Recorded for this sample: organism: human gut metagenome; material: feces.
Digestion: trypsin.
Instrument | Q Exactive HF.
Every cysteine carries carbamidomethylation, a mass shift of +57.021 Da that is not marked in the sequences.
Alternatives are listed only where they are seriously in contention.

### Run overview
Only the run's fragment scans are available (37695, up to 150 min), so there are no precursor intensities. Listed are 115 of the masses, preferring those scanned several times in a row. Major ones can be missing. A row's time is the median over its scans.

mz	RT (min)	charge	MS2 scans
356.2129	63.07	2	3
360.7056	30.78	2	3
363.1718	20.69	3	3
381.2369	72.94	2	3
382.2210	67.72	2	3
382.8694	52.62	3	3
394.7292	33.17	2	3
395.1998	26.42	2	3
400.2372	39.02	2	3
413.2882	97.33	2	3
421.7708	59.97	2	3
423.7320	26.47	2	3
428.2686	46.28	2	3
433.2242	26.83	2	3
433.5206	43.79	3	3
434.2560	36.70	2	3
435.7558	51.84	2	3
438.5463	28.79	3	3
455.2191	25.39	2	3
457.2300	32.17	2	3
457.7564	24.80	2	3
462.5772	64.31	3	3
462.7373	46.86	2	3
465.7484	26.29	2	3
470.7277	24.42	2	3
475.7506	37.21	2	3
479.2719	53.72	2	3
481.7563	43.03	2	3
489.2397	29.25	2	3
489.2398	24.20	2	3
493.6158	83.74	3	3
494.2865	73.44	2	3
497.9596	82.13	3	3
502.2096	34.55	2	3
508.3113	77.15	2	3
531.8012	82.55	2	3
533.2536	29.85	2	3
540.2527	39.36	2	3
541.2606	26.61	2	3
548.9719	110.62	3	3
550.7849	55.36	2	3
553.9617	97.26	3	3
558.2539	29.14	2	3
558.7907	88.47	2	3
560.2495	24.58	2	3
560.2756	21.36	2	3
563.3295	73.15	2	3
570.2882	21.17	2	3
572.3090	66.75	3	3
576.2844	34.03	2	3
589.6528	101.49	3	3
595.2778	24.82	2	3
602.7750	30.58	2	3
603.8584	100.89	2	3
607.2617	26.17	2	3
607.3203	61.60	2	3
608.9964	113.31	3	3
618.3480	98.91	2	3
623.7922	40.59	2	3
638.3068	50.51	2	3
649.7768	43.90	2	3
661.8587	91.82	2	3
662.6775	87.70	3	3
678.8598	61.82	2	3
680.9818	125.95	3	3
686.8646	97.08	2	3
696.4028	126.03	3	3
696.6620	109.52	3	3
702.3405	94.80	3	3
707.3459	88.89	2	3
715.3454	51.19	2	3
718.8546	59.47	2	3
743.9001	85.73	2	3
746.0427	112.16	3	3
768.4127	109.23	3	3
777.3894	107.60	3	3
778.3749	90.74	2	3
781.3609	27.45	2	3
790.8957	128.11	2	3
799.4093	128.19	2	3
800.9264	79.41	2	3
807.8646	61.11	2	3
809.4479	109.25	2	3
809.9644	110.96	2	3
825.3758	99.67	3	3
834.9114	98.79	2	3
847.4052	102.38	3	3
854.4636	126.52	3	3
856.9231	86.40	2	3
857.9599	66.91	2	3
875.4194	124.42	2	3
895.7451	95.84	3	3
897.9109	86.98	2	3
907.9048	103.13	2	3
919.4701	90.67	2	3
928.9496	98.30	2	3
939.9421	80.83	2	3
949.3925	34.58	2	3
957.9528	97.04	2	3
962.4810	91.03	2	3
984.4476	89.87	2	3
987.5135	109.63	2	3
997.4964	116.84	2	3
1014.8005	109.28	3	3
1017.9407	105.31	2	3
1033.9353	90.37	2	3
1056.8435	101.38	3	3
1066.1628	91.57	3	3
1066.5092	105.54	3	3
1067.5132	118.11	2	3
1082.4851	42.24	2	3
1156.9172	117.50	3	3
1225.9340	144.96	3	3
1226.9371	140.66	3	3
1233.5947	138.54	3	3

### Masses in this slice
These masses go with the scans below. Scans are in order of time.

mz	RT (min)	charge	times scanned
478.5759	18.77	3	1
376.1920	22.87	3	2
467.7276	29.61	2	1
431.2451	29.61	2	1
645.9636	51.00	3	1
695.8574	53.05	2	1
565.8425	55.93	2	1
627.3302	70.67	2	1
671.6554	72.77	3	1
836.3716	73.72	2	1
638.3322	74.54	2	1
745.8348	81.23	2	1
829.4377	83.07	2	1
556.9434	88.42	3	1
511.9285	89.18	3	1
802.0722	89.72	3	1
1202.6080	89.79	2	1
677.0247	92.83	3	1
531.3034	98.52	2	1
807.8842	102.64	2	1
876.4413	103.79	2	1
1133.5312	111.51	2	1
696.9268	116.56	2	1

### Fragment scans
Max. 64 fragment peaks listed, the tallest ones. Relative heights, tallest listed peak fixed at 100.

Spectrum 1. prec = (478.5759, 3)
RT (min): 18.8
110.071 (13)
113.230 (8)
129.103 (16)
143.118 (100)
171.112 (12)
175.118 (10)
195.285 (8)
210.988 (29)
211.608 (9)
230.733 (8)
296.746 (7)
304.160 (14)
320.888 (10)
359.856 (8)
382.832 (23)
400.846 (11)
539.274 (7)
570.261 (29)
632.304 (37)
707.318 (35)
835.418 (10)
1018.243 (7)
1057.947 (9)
Assignments: imm H at 110.071; a2 at 143.118; b2 at 171.112; y1 at 175.118; y2 at 304.160; y8 2+ at 539.274; y4 at 570.261; y10 2+ at 632.304; y5 at 707.318; y6 at 835.418
Matches:
- AVGEIEKHHEER (prob. 0.99)

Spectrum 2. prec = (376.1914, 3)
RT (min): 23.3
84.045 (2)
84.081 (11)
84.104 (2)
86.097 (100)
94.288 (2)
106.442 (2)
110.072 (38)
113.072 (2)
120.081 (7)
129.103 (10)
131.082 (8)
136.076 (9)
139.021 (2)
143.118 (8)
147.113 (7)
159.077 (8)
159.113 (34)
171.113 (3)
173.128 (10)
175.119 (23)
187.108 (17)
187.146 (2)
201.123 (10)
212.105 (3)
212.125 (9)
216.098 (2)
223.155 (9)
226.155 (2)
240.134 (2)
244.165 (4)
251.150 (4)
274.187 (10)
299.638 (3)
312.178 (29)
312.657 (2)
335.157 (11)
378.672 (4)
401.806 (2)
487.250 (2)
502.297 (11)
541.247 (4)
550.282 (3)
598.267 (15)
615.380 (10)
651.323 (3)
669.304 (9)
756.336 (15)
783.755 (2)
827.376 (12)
Assignments: imm L/I at 86.097; imm H at 110.072; internal AS-CO at 131.082; internal VA-CO at 143.118; internal AS at 159.077; internal SV-CO at 159.113; internal VA at 171.113; a2 at 173.128; y1 at 175.119; internal SV at 187.108; b2 at 201.123; internal SAG at 216.098; y5 2+ at 299.638; y2 at 312.178; y6 2+ at 335.157; y7 2+ at 378.672; y4 at 541.247; y5 at 598.267; y6 at 669.304; y7 at 756.336; y8 at 827.376
Matches:
- ISVASAGNDHR (prob. 0.99)

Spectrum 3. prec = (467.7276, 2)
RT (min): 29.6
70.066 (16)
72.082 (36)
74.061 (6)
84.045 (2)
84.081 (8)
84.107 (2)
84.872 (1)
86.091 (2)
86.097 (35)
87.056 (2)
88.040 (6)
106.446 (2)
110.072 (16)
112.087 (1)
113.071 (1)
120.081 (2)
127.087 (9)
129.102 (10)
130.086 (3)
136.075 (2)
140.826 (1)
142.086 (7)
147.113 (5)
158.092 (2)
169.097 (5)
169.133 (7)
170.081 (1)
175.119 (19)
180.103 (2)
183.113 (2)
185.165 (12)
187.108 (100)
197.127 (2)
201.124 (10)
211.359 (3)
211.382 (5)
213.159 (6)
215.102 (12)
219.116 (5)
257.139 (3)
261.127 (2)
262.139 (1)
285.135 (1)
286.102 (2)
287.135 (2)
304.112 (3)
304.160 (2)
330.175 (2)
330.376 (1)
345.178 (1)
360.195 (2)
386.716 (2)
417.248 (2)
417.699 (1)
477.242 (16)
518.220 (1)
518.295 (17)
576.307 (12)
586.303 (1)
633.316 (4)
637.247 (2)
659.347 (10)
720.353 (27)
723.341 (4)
Assignments: imm V at 72.082; imm T at 74.061; imm E-H2O at 84.045; imm L/I at 86.097; a1 at 88.040; imm R-NH3 at 112.087; y1-NH3 at 158.092; y1 at 175.119; a2 at 187.108; b2 at 215.102; internal SDT-H2O at 286.102; y2-NH3 at 287.135; internal SDT at 304.112; y2 at 304.160; y3 at 417.248; b5 at 518.220; y4 at 518.295; y5 at 633.316; y6 at 720.353
Matches:
- DVSDTIER (prob. 0.90)

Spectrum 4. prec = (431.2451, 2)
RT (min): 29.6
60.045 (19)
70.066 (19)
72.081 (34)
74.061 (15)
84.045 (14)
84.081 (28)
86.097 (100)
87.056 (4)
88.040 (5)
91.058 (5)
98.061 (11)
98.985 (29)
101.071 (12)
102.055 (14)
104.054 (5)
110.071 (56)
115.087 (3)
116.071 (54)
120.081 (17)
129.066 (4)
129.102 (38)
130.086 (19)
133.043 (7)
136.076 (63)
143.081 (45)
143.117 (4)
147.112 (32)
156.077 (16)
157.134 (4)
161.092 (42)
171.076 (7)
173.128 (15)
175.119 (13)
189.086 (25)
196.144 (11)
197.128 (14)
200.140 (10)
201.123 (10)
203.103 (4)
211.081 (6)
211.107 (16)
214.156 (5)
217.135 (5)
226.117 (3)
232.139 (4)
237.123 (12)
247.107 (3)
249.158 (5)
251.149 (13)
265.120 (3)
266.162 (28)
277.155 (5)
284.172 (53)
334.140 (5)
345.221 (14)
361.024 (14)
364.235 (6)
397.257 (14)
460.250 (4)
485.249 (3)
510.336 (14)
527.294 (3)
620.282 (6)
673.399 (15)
Assignments: a1 at 60.045; imm T at 74.061; imm K-NH3 at 84.081; imm L/I at 86.097; imm H at 110.071; y1-H2O at 129.102; y1-NH3 at 130.086; imm Y at 136.076; y1 at 147.112; a2 at 161.092; b2-H2O at 171.076; b2 at 189.086; internal YL-CO at 249.158; internal IH at 251.149; y2-H2O at 266.162; internal YL at 277.155; y2 at 284.172; b3-H2O at 334.140; internal LIH at 364.235; y3 at 397.257; y4 at 510.336; internal YLIH at 527.294; y5 at 673.399
Matches:
- STYLIHK (prob. 0.95)

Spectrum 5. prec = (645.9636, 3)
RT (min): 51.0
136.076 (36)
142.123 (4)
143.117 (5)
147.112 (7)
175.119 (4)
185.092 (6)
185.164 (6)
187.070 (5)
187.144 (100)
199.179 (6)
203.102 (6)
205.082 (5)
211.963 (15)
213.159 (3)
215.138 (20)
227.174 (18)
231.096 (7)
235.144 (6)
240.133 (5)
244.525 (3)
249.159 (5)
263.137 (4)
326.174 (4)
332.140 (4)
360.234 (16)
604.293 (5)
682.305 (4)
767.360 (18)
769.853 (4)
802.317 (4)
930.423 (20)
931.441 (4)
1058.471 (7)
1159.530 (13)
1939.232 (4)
Assignments: imm Y at 136.076; y1 at 147.112; internal TT-H2O at 185.092; a2 at 187.144; internal TT at 203.102; b2 at 215.138; internal TE at 231.096; internal TTE at 332.140; y3 at 360.234; y5 at 604.293; y6 at 767.360; y13-NH3 2+ at 802.317; y7 at 930.423; y8 at 1058.471; y9 at 1159.530
Matches:
- TITTEACTQYYEDGRK (prob. 0.99)

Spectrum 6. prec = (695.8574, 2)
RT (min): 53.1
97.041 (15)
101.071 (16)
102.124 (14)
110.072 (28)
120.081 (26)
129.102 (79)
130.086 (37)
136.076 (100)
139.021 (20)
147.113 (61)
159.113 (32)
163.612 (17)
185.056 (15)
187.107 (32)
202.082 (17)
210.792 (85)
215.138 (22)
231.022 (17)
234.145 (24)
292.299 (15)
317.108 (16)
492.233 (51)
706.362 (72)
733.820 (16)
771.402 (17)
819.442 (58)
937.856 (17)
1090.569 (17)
Assignments: no assignments
Matches: not identified

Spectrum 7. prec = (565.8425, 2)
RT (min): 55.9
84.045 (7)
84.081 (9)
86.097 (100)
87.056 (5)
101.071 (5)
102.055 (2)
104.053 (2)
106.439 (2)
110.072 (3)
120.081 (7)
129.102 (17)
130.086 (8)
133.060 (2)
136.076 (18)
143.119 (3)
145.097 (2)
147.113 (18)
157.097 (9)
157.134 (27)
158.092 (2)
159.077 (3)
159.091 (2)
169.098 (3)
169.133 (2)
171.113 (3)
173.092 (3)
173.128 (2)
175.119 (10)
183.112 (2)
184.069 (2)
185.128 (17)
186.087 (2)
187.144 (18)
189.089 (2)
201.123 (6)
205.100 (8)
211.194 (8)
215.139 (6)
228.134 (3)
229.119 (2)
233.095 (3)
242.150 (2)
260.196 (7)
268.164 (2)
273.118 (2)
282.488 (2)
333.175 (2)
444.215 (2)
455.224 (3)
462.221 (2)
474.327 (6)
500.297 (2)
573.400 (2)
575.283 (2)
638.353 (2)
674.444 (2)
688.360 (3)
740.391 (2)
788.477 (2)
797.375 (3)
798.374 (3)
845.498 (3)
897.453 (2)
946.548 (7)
Assignments: imm K-NH3 at 84.081; imm L/I at 86.097; imm N at 87.056; y1-H2O at 129.102; y1-NH3 at 130.086; internal AT-CO at 145.097; y1 at 147.113; a2 at 157.134; internal TG at 159.077; internal AT at 173.092; internal TV-CO at 173.128; internal TV-H2O at 183.112; b2 at 185.128; internal TI-CO at 187.144; internal TV at 201.123; internal TI at 215.139; y2 at 260.196; b3-H2O at 268.164; internal TGN at 273.118; y4 at 474.327; y10-H2O 2+ at 500.297; y5 at 573.400; y6 at 674.444; b8-H2O at 740.391; y7 at 788.477; y8 at 845.498; y9 at 946.548
Matches:
- IATGNTVTIIK (prob. 0.99)

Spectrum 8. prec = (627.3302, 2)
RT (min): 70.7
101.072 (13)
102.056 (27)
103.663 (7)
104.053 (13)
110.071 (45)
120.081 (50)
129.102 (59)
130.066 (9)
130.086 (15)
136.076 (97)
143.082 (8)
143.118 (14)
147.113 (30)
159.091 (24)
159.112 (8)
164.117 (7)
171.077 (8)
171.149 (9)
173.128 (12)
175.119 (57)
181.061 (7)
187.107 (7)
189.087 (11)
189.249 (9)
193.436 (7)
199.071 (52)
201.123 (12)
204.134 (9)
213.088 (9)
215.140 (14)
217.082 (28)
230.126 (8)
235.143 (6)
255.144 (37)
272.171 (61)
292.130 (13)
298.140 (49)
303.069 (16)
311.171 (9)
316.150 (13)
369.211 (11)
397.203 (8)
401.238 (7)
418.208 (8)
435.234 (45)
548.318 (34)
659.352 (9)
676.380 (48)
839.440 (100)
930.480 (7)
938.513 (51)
Assignments: imm Q at 101.072; a1 at 102.056; imm Y at 136.076; internal SV-CO at 159.112; y1 at 175.119; internal SV at 187.107; a2 at 189.087; b2-H2O at 199.071; b2 at 217.082; y2-NH3 at 255.144; y2 at 272.171; internal YQ at 292.130; b3-H2O at 298.140; b3 at 316.150; y3-NH3 at 418.208; y3 at 435.234; y4 at 548.318; y5-NH3 at 659.352; y5 at 676.380; y6 at 839.440; y7 at 938.513
Matches:
- ESVVYQIYPR (prob. 0.99)

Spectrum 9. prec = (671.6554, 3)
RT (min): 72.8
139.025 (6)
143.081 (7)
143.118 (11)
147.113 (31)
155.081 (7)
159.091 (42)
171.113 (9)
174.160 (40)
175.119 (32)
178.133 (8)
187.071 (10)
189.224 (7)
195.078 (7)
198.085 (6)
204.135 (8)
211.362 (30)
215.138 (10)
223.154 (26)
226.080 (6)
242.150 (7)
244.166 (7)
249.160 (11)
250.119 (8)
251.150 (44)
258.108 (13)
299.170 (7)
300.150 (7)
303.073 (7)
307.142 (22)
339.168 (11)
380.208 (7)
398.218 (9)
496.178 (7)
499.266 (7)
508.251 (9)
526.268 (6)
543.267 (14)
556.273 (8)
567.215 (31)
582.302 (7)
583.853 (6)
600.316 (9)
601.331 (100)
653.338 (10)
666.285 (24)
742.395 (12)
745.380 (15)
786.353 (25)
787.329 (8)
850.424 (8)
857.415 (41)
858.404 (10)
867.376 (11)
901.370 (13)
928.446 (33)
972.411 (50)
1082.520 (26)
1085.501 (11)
Assignments: y1 at 147.113; a2 at 223.154; b2 at 251.150; internal AAD at 258.108; y2 at 307.142; b3-H2O at 380.208; b3 at 398.218; internal DNEH at 496.178; b4 at 499.266; y4 at 543.267; b5-H2O at 582.302; b5 at 600.316; b6-H2O at 653.338; b7 at 742.395; y6 at 786.353; b8 at 857.415; y7 at 901.370; b9 at 928.446; y8 at 972.411; y9 at 1085.501
Matches:
- HLFTTAADAIADNEHVCK (prob. 0.99)

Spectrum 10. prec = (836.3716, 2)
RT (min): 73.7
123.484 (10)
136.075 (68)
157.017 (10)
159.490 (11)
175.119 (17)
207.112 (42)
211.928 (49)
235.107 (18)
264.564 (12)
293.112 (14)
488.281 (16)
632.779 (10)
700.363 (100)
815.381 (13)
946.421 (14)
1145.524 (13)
Assignments: imm Y at 136.075; y1 at 175.119; a2 at 207.112; b2 at 235.107; internal YE at 293.112; y4 at 488.281; y6 at 700.363; y7 at 815.381; y8 at 946.421; y10 at 1145.524
Matches:
- SFYEAQMDPDIAER (prob. 0.99)

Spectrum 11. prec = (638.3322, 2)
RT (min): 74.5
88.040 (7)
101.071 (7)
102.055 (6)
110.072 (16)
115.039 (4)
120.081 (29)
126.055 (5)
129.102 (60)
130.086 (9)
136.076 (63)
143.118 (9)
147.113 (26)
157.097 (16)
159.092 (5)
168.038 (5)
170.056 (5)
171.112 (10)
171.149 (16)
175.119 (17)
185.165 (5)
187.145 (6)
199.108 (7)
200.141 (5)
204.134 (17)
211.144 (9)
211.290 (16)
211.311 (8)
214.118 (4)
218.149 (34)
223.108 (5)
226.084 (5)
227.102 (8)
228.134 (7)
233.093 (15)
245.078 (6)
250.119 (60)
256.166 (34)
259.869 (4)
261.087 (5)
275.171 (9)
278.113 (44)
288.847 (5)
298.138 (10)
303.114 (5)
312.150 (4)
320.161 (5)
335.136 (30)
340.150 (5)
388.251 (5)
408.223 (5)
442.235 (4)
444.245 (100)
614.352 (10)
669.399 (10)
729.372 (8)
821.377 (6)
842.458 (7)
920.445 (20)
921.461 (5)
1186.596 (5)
Assignments: imm D at 88.040; imm E at 102.055; y1-H2O at 129.102; y1-NH3 at 130.086; imm Y at 136.076; internal GI-CO at 143.118; y1 at 147.113; internal GV at 157.097; internal GI at 171.112; internal PE-CO at 199.108; y2-H2O at 200.141; internal IP at 211.144; y2 at 218.149; internal PE at 227.102; a2 at 250.119; b2-NH3 at 261.087; b2 at 278.113; internal PEA at 298.138; internal YGV at 320.161; b3 at 335.136; y4 at 444.245; y6 at 614.352; y7 at 729.372; y8 at 842.458
Matches:
- NYGVIDGIPEAK (prob. 0.50)
- NYGVLDGIPEAK (prob. 0.50)

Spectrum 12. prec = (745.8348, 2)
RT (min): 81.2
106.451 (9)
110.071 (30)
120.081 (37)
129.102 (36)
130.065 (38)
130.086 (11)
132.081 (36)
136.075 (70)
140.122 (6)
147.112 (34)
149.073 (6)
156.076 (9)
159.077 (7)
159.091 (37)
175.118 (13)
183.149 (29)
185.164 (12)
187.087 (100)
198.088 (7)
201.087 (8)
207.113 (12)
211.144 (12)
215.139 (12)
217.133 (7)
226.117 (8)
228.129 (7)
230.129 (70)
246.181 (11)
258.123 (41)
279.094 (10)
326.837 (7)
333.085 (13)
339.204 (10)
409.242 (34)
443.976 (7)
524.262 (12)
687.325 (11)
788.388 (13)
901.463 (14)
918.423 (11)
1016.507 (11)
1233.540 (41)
Assignments: y1-H2O at 129.102; y1-NH3 at 130.086; imm Y at 136.075; y1 at 147.112; imm W at 159.091; internal LT at 215.139; a2 at 230.129; y2 at 246.181; b2 at 258.123; internal YD at 279.094; internal GCD at 333.085; y3 at 409.242; y4 at 524.262; y5 at 687.325; y6 at 788.388; y7 at 901.463; y10 at 1233.540
Matches:
- AWGCDLTYDYVK (prob. 0.99)

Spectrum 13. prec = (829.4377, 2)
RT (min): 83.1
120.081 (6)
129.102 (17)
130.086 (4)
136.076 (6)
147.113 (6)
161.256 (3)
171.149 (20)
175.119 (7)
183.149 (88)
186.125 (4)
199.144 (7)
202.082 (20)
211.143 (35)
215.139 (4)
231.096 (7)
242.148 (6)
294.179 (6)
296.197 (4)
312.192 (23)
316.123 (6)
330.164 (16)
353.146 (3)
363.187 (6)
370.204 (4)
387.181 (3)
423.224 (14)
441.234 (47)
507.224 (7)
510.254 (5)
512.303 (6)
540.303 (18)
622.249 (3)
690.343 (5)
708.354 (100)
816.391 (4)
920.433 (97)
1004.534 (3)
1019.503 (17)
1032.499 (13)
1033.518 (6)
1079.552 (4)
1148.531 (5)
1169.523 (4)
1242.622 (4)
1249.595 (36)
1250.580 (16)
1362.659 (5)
Assignments: imm F at 120.081; y1-H2O at 129.102; y1-NH3 at 130.086; y1 at 147.113; a2 at 171.149; internal PI-CO at 183.149; b2 at 199.144; internal PI at 211.143; internal IT at 215.139; internal TE at 231.096; internal PIT-H2O at 294.179; b3 at 296.197; internal PIT at 312.192; internal TEV at 330.164; y3 at 363.187; internal PITE at 441.234; y4 at 510.254; internal PITEV at 540.303; y6-H2O at 690.343; y6 at 708.354; y8 at 920.433; y9 at 1019.503; y10 at 1148.531; y11 at 1249.595
Matches:
- VVPITEVPDPTFSEK (prob. 0.98)

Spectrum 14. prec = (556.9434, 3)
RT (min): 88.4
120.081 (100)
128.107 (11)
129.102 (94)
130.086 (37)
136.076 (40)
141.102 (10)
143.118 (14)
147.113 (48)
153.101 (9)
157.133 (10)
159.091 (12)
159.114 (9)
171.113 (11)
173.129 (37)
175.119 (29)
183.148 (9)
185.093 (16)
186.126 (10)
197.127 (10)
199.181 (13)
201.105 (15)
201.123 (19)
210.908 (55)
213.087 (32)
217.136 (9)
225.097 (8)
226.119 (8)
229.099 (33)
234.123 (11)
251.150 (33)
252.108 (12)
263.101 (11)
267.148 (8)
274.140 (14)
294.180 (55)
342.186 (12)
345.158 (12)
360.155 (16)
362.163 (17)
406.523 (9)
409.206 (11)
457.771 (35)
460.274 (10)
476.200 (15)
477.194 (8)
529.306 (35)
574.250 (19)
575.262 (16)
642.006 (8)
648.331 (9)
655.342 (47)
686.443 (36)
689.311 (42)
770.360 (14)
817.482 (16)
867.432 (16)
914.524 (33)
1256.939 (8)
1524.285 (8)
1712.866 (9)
Assignments: imm F at 120.081; y1-H2O at 129.102; y1-NH3 at 130.086; y1 at 147.113; b2 at 225.097; y2 at 294.180; b7 2+ at 345.158; internal PDF at 360.155; y3 at 409.206; b4 at 476.200; internal DFVD at 477.194; internal PDFVD at 574.250; b5 at 575.262; y5 at 655.342; b7 at 689.311; y6 at 770.360; y7 at 867.432
Matches:
- SHHNVGGLPDFVDFK (prob. 0.99)

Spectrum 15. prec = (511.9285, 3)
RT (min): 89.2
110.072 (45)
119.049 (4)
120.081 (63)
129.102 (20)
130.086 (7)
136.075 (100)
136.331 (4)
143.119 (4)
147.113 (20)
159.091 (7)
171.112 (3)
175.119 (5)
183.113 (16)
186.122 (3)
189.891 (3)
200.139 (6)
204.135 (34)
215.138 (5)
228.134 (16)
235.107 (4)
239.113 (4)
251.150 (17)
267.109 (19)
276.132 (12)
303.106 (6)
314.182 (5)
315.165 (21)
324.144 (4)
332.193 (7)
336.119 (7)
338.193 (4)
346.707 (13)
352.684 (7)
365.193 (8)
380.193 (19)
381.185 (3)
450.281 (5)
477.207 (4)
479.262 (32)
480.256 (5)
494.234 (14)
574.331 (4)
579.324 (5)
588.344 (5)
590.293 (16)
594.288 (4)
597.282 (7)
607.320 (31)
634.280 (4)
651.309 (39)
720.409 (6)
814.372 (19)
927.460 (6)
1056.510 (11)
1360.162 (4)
Assignments: imm H at 110.072; imm F at 120.081; y1-H2O at 129.102; y1-NH3 at 130.086; imm Y at 136.075; y1 at 147.113; y2-H2O at 186.122; a2 at 200.139; y2 at 204.135; b2 at 228.134; internal HE-CO at 239.113; internal LH at 251.150; internal HE at 267.109; y3-H2O at 314.182; y3-NH3 at 315.165; y3 at 332.193; internal YGD at 336.119; internal NLH at 365.193; internal LHE at 380.193; y4 at 479.262; internal NLHE at 494.234; a5 at 579.324; b5-NH3 at 590.293; y5 at 594.288; y10 2+ at 597.282; b5 at 607.320; y6-NH3 at 634.280; y6 at 651.309; b6 at 720.409; y7 at 814.372; y8 at 927.460; y9 at 1056.510
Matches:
- LNLHEIYGDFQGK (prob. 0.99)

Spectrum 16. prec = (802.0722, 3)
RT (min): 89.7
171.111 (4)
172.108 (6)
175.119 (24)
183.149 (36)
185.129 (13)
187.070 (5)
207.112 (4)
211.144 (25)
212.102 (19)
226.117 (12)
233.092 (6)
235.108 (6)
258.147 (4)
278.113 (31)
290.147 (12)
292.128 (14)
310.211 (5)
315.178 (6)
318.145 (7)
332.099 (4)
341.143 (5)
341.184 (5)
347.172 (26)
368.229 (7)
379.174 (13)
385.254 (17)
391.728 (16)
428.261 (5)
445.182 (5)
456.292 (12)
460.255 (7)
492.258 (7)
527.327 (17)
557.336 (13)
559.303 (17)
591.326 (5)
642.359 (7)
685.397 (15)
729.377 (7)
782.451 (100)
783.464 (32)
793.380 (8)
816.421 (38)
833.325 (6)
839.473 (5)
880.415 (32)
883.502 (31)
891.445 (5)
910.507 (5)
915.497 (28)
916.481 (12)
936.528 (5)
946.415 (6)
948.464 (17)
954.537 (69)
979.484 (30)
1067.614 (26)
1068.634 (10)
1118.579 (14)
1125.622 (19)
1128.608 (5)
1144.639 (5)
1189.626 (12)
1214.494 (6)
Assignments: y1 at 175.119; internal GPG at 212.102; b2 at 278.113; internal PGY at 318.145; internal CNG at 332.099; y3-NH3 at 368.229; y3 at 385.254; y7 2+ at 391.728; internal CNGI at 445.182; y4 at 456.292; y5 at 557.336; y6 at 685.397; y7 at 782.451; b7-NH3 at 833.325; y8 at 883.502; y9-H2O at 936.528; b8-NH3 at 946.415; y9 at 954.537; y10 at 1067.614
Matches:
- YNIQCNGIGPGYIATPQTAPLR (prob. 0.60)
- YNIQCNGLGPGYIATPQTAPLR (prob. 0.30)

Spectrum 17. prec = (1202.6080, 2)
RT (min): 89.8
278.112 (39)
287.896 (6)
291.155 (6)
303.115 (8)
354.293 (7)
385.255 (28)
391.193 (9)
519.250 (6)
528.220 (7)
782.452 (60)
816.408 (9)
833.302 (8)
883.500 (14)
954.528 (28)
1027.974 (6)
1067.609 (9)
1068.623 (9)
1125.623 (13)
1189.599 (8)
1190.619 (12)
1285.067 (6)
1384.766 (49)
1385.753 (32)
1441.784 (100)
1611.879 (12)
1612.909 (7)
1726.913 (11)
Assignments: b2 at 278.112; y3 at 385.255; b3 at 391.193; b4 at 519.250; y7 at 782.452; y8 at 883.500; y9 at 954.528; y10 at 1067.609; y13 at 1384.766; y14 at 1441.784; y16 at 1611.879
Matches:
- YNIQCNGIGPGYIATPQTAPLR (prob. 0.70)
- YNIQCNGLGPGYIATPQTAPLR (prob. 0.30)

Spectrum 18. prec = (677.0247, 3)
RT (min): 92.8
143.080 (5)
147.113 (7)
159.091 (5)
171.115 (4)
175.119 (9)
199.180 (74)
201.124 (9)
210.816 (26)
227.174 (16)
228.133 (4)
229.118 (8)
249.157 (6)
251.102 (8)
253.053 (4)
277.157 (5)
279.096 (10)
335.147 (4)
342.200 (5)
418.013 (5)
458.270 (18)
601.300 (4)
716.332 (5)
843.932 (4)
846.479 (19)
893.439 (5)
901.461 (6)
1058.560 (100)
Assignments: y1 at 175.119; a2 at 199.180; internal ID-CO at 201.124; b2 at 227.174; internal IN at 228.133; internal ID at 229.118; internal DY-CO at 251.102; internal DY at 279.096; b3 at 342.200; y4 at 458.270; y15 3+ at 601.300; y14 2+ at 843.932; y7 at 846.479; y9 at 1058.560
Matches:
- LIDYINTHPDFIQPVSR via the M+1 peak (prob. 0.90)

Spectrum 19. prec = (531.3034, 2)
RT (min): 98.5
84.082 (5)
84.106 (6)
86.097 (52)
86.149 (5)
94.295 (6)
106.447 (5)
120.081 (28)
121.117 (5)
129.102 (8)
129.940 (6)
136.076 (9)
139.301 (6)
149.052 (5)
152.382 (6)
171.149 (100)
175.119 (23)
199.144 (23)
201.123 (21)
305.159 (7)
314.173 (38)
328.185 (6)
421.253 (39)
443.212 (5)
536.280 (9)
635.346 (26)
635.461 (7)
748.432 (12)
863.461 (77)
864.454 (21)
Assignments: imm L/I at 86.097; imm F at 120.081; a2 at 171.149; y1 at 175.119; b2 at 199.144; y2-NH3 at 305.159; b3 at 314.173; internal VDI at 328.185; y3 at 421.253; internal DIVD at 443.212; y4 at 536.280; y5 at 635.346; y6 at 748.432; y7 at 863.461
Matches:
- VVDIVDVFR (prob. 0.99)

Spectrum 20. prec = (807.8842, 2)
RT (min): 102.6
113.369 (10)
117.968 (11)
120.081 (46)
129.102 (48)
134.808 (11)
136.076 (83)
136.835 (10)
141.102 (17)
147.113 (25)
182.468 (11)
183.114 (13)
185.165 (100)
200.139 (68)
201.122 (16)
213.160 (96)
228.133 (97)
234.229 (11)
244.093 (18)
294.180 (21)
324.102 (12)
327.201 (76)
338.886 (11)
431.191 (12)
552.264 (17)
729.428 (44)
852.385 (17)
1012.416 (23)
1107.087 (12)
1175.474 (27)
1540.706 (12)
Assignments: imm F at 120.081; y1-H2O at 129.102; imm Y at 136.076; y1 at 147.113; a2 at 185.165; internal LN-CO at 200.139; b2 at 213.160; internal LN at 228.133; internal NE at 244.093; y2 at 294.180; internal YC at 324.102; b3 at 327.201; y4 at 552.264; y6 at 852.385; y7 at 1012.416; y8 at 1175.474
Matches:
- VLNIYCWNEEFK (prob. 0.99)

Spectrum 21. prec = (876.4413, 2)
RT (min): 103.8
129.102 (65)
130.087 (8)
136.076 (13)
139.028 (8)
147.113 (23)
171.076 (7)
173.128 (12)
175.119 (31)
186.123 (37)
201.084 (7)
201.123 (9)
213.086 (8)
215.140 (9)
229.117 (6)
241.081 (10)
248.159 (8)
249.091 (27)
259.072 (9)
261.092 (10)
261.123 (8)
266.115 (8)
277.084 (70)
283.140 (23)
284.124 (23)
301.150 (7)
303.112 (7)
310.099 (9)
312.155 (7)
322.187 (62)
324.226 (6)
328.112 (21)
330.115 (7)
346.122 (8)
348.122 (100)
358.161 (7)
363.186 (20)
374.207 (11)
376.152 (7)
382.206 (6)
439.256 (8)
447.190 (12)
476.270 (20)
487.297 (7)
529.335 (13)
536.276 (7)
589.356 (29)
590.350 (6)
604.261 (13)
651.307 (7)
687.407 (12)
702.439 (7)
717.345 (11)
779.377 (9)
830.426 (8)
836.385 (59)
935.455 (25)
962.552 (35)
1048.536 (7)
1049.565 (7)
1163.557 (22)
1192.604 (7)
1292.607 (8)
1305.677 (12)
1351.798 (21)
Assignments: y1-H2O at 129.102; y1-NH3 at 130.087; imm Y at 136.076; y1 at 147.113; b2-CH4SO at 213.086; a2 at 249.091; b2-H2O at 259.072; b2 at 277.084; b3-CH4SO at 284.124; internal DDP at 328.112; b3 at 348.122; y3 at 363.186; internal PYI at 374.207; internal DPY at 376.152; b4 at 447.190; y4 at 476.270; y5 at 589.356; y6 at 702.439; y8 at 962.552; y10 at 1192.604; y11 at 1305.677
Matches:
- M[Oxidation]EAVLDDPYILITDK (prob. 0.99)

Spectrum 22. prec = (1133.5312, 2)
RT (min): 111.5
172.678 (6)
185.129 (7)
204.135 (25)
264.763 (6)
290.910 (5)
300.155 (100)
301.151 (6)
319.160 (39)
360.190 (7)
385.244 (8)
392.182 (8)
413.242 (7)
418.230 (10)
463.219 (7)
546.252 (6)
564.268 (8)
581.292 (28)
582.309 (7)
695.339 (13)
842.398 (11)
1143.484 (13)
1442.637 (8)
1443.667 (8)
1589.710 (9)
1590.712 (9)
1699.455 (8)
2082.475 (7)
Assignments: b2 at 185.129; y2 at 204.135; b3 at 300.155; y3-H2O at 301.151; y3 at 319.160; a4 at 385.244; internal DLY at 392.182; b4 at 413.242; y4 at 418.230; internal ADLY at 463.219; y5-NH3 at 564.268; y5 at 581.292; y6 at 695.339; y7 at 842.398; y10 at 1143.484; y13 at 1442.637; y14 at 1589.710; y14 iso1 at 1590.712
Matches:
- LADLYTFGIEGEDFNYVDGK (prob. 0.99)

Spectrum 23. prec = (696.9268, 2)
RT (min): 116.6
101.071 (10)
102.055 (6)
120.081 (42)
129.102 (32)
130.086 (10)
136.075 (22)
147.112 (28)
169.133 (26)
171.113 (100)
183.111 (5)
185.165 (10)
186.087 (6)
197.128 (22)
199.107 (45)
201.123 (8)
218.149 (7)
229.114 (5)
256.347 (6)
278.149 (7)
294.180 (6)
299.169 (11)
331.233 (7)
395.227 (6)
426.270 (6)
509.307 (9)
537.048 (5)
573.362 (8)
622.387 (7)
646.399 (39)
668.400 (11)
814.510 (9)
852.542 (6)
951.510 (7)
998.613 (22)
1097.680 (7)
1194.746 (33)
Assignments: imm Q at 101.071; imm E at 102.055; y1-H2O at 129.102; y1-NH3 at 130.086; y1 at 147.112; internal PV-CO at 169.133; a2 at 171.113; internal PV at 197.128; b2 at 199.107; y2-NH3 at 201.123; y2 at 218.149; b3-H2O at 278.149; internal PPV at 294.180; y3 at 331.233; b4 at 395.227; internal AIQL at 426.270; internal PVAIQ at 509.307; y5 at 573.362; internal PVAIQL at 622.387; y12 2+ at 646.399; y7 at 814.510; y9 at 998.613; y10 at 1097.680; y11 at 1194.746
Matches:
- TPPVAIQLLELAK (prob. 0.99)

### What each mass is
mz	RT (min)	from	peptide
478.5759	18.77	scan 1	AVGEIEKHHEER
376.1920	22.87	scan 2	ISVASAGNDHR
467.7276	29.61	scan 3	DVSDTIER
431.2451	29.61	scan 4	STYLIHK
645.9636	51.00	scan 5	TITTEACTQYYEDGRK
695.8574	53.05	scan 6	unknown
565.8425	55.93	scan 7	IATGNTVTIIK
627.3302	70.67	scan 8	ESVVYQIYPR
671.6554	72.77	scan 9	HLFTTAADAIADNEHVCK
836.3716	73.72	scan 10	SFYEAQMDPDIAER
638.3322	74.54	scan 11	NYGVIDGIPEAK (I or L uncertain)
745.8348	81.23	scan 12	AWGCDLTYDYVK
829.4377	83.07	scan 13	VVPITEVPDPTFSEK
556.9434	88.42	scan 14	SHHNVGGLPDFVDFK
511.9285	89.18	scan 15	LNLHEIYGDFQGK
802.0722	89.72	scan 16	YNIQCNGIGPGYIATPQTAPLR (I or L uncertain)
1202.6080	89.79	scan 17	YNIQCNGIGPGYIATPQTAPLR (I or L uncertain)
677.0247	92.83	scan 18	LIDYINTHPDFIQPVSR via the M+1 peak
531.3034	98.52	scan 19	VVDIVDVFR
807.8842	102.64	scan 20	VLNIYCWNEEFK
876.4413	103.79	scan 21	M[Oxidation]EAVLDDPYILITDK
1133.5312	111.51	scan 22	LADLYTFGIEGEDFNYVDGK
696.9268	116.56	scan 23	TPPVAIQLLELAK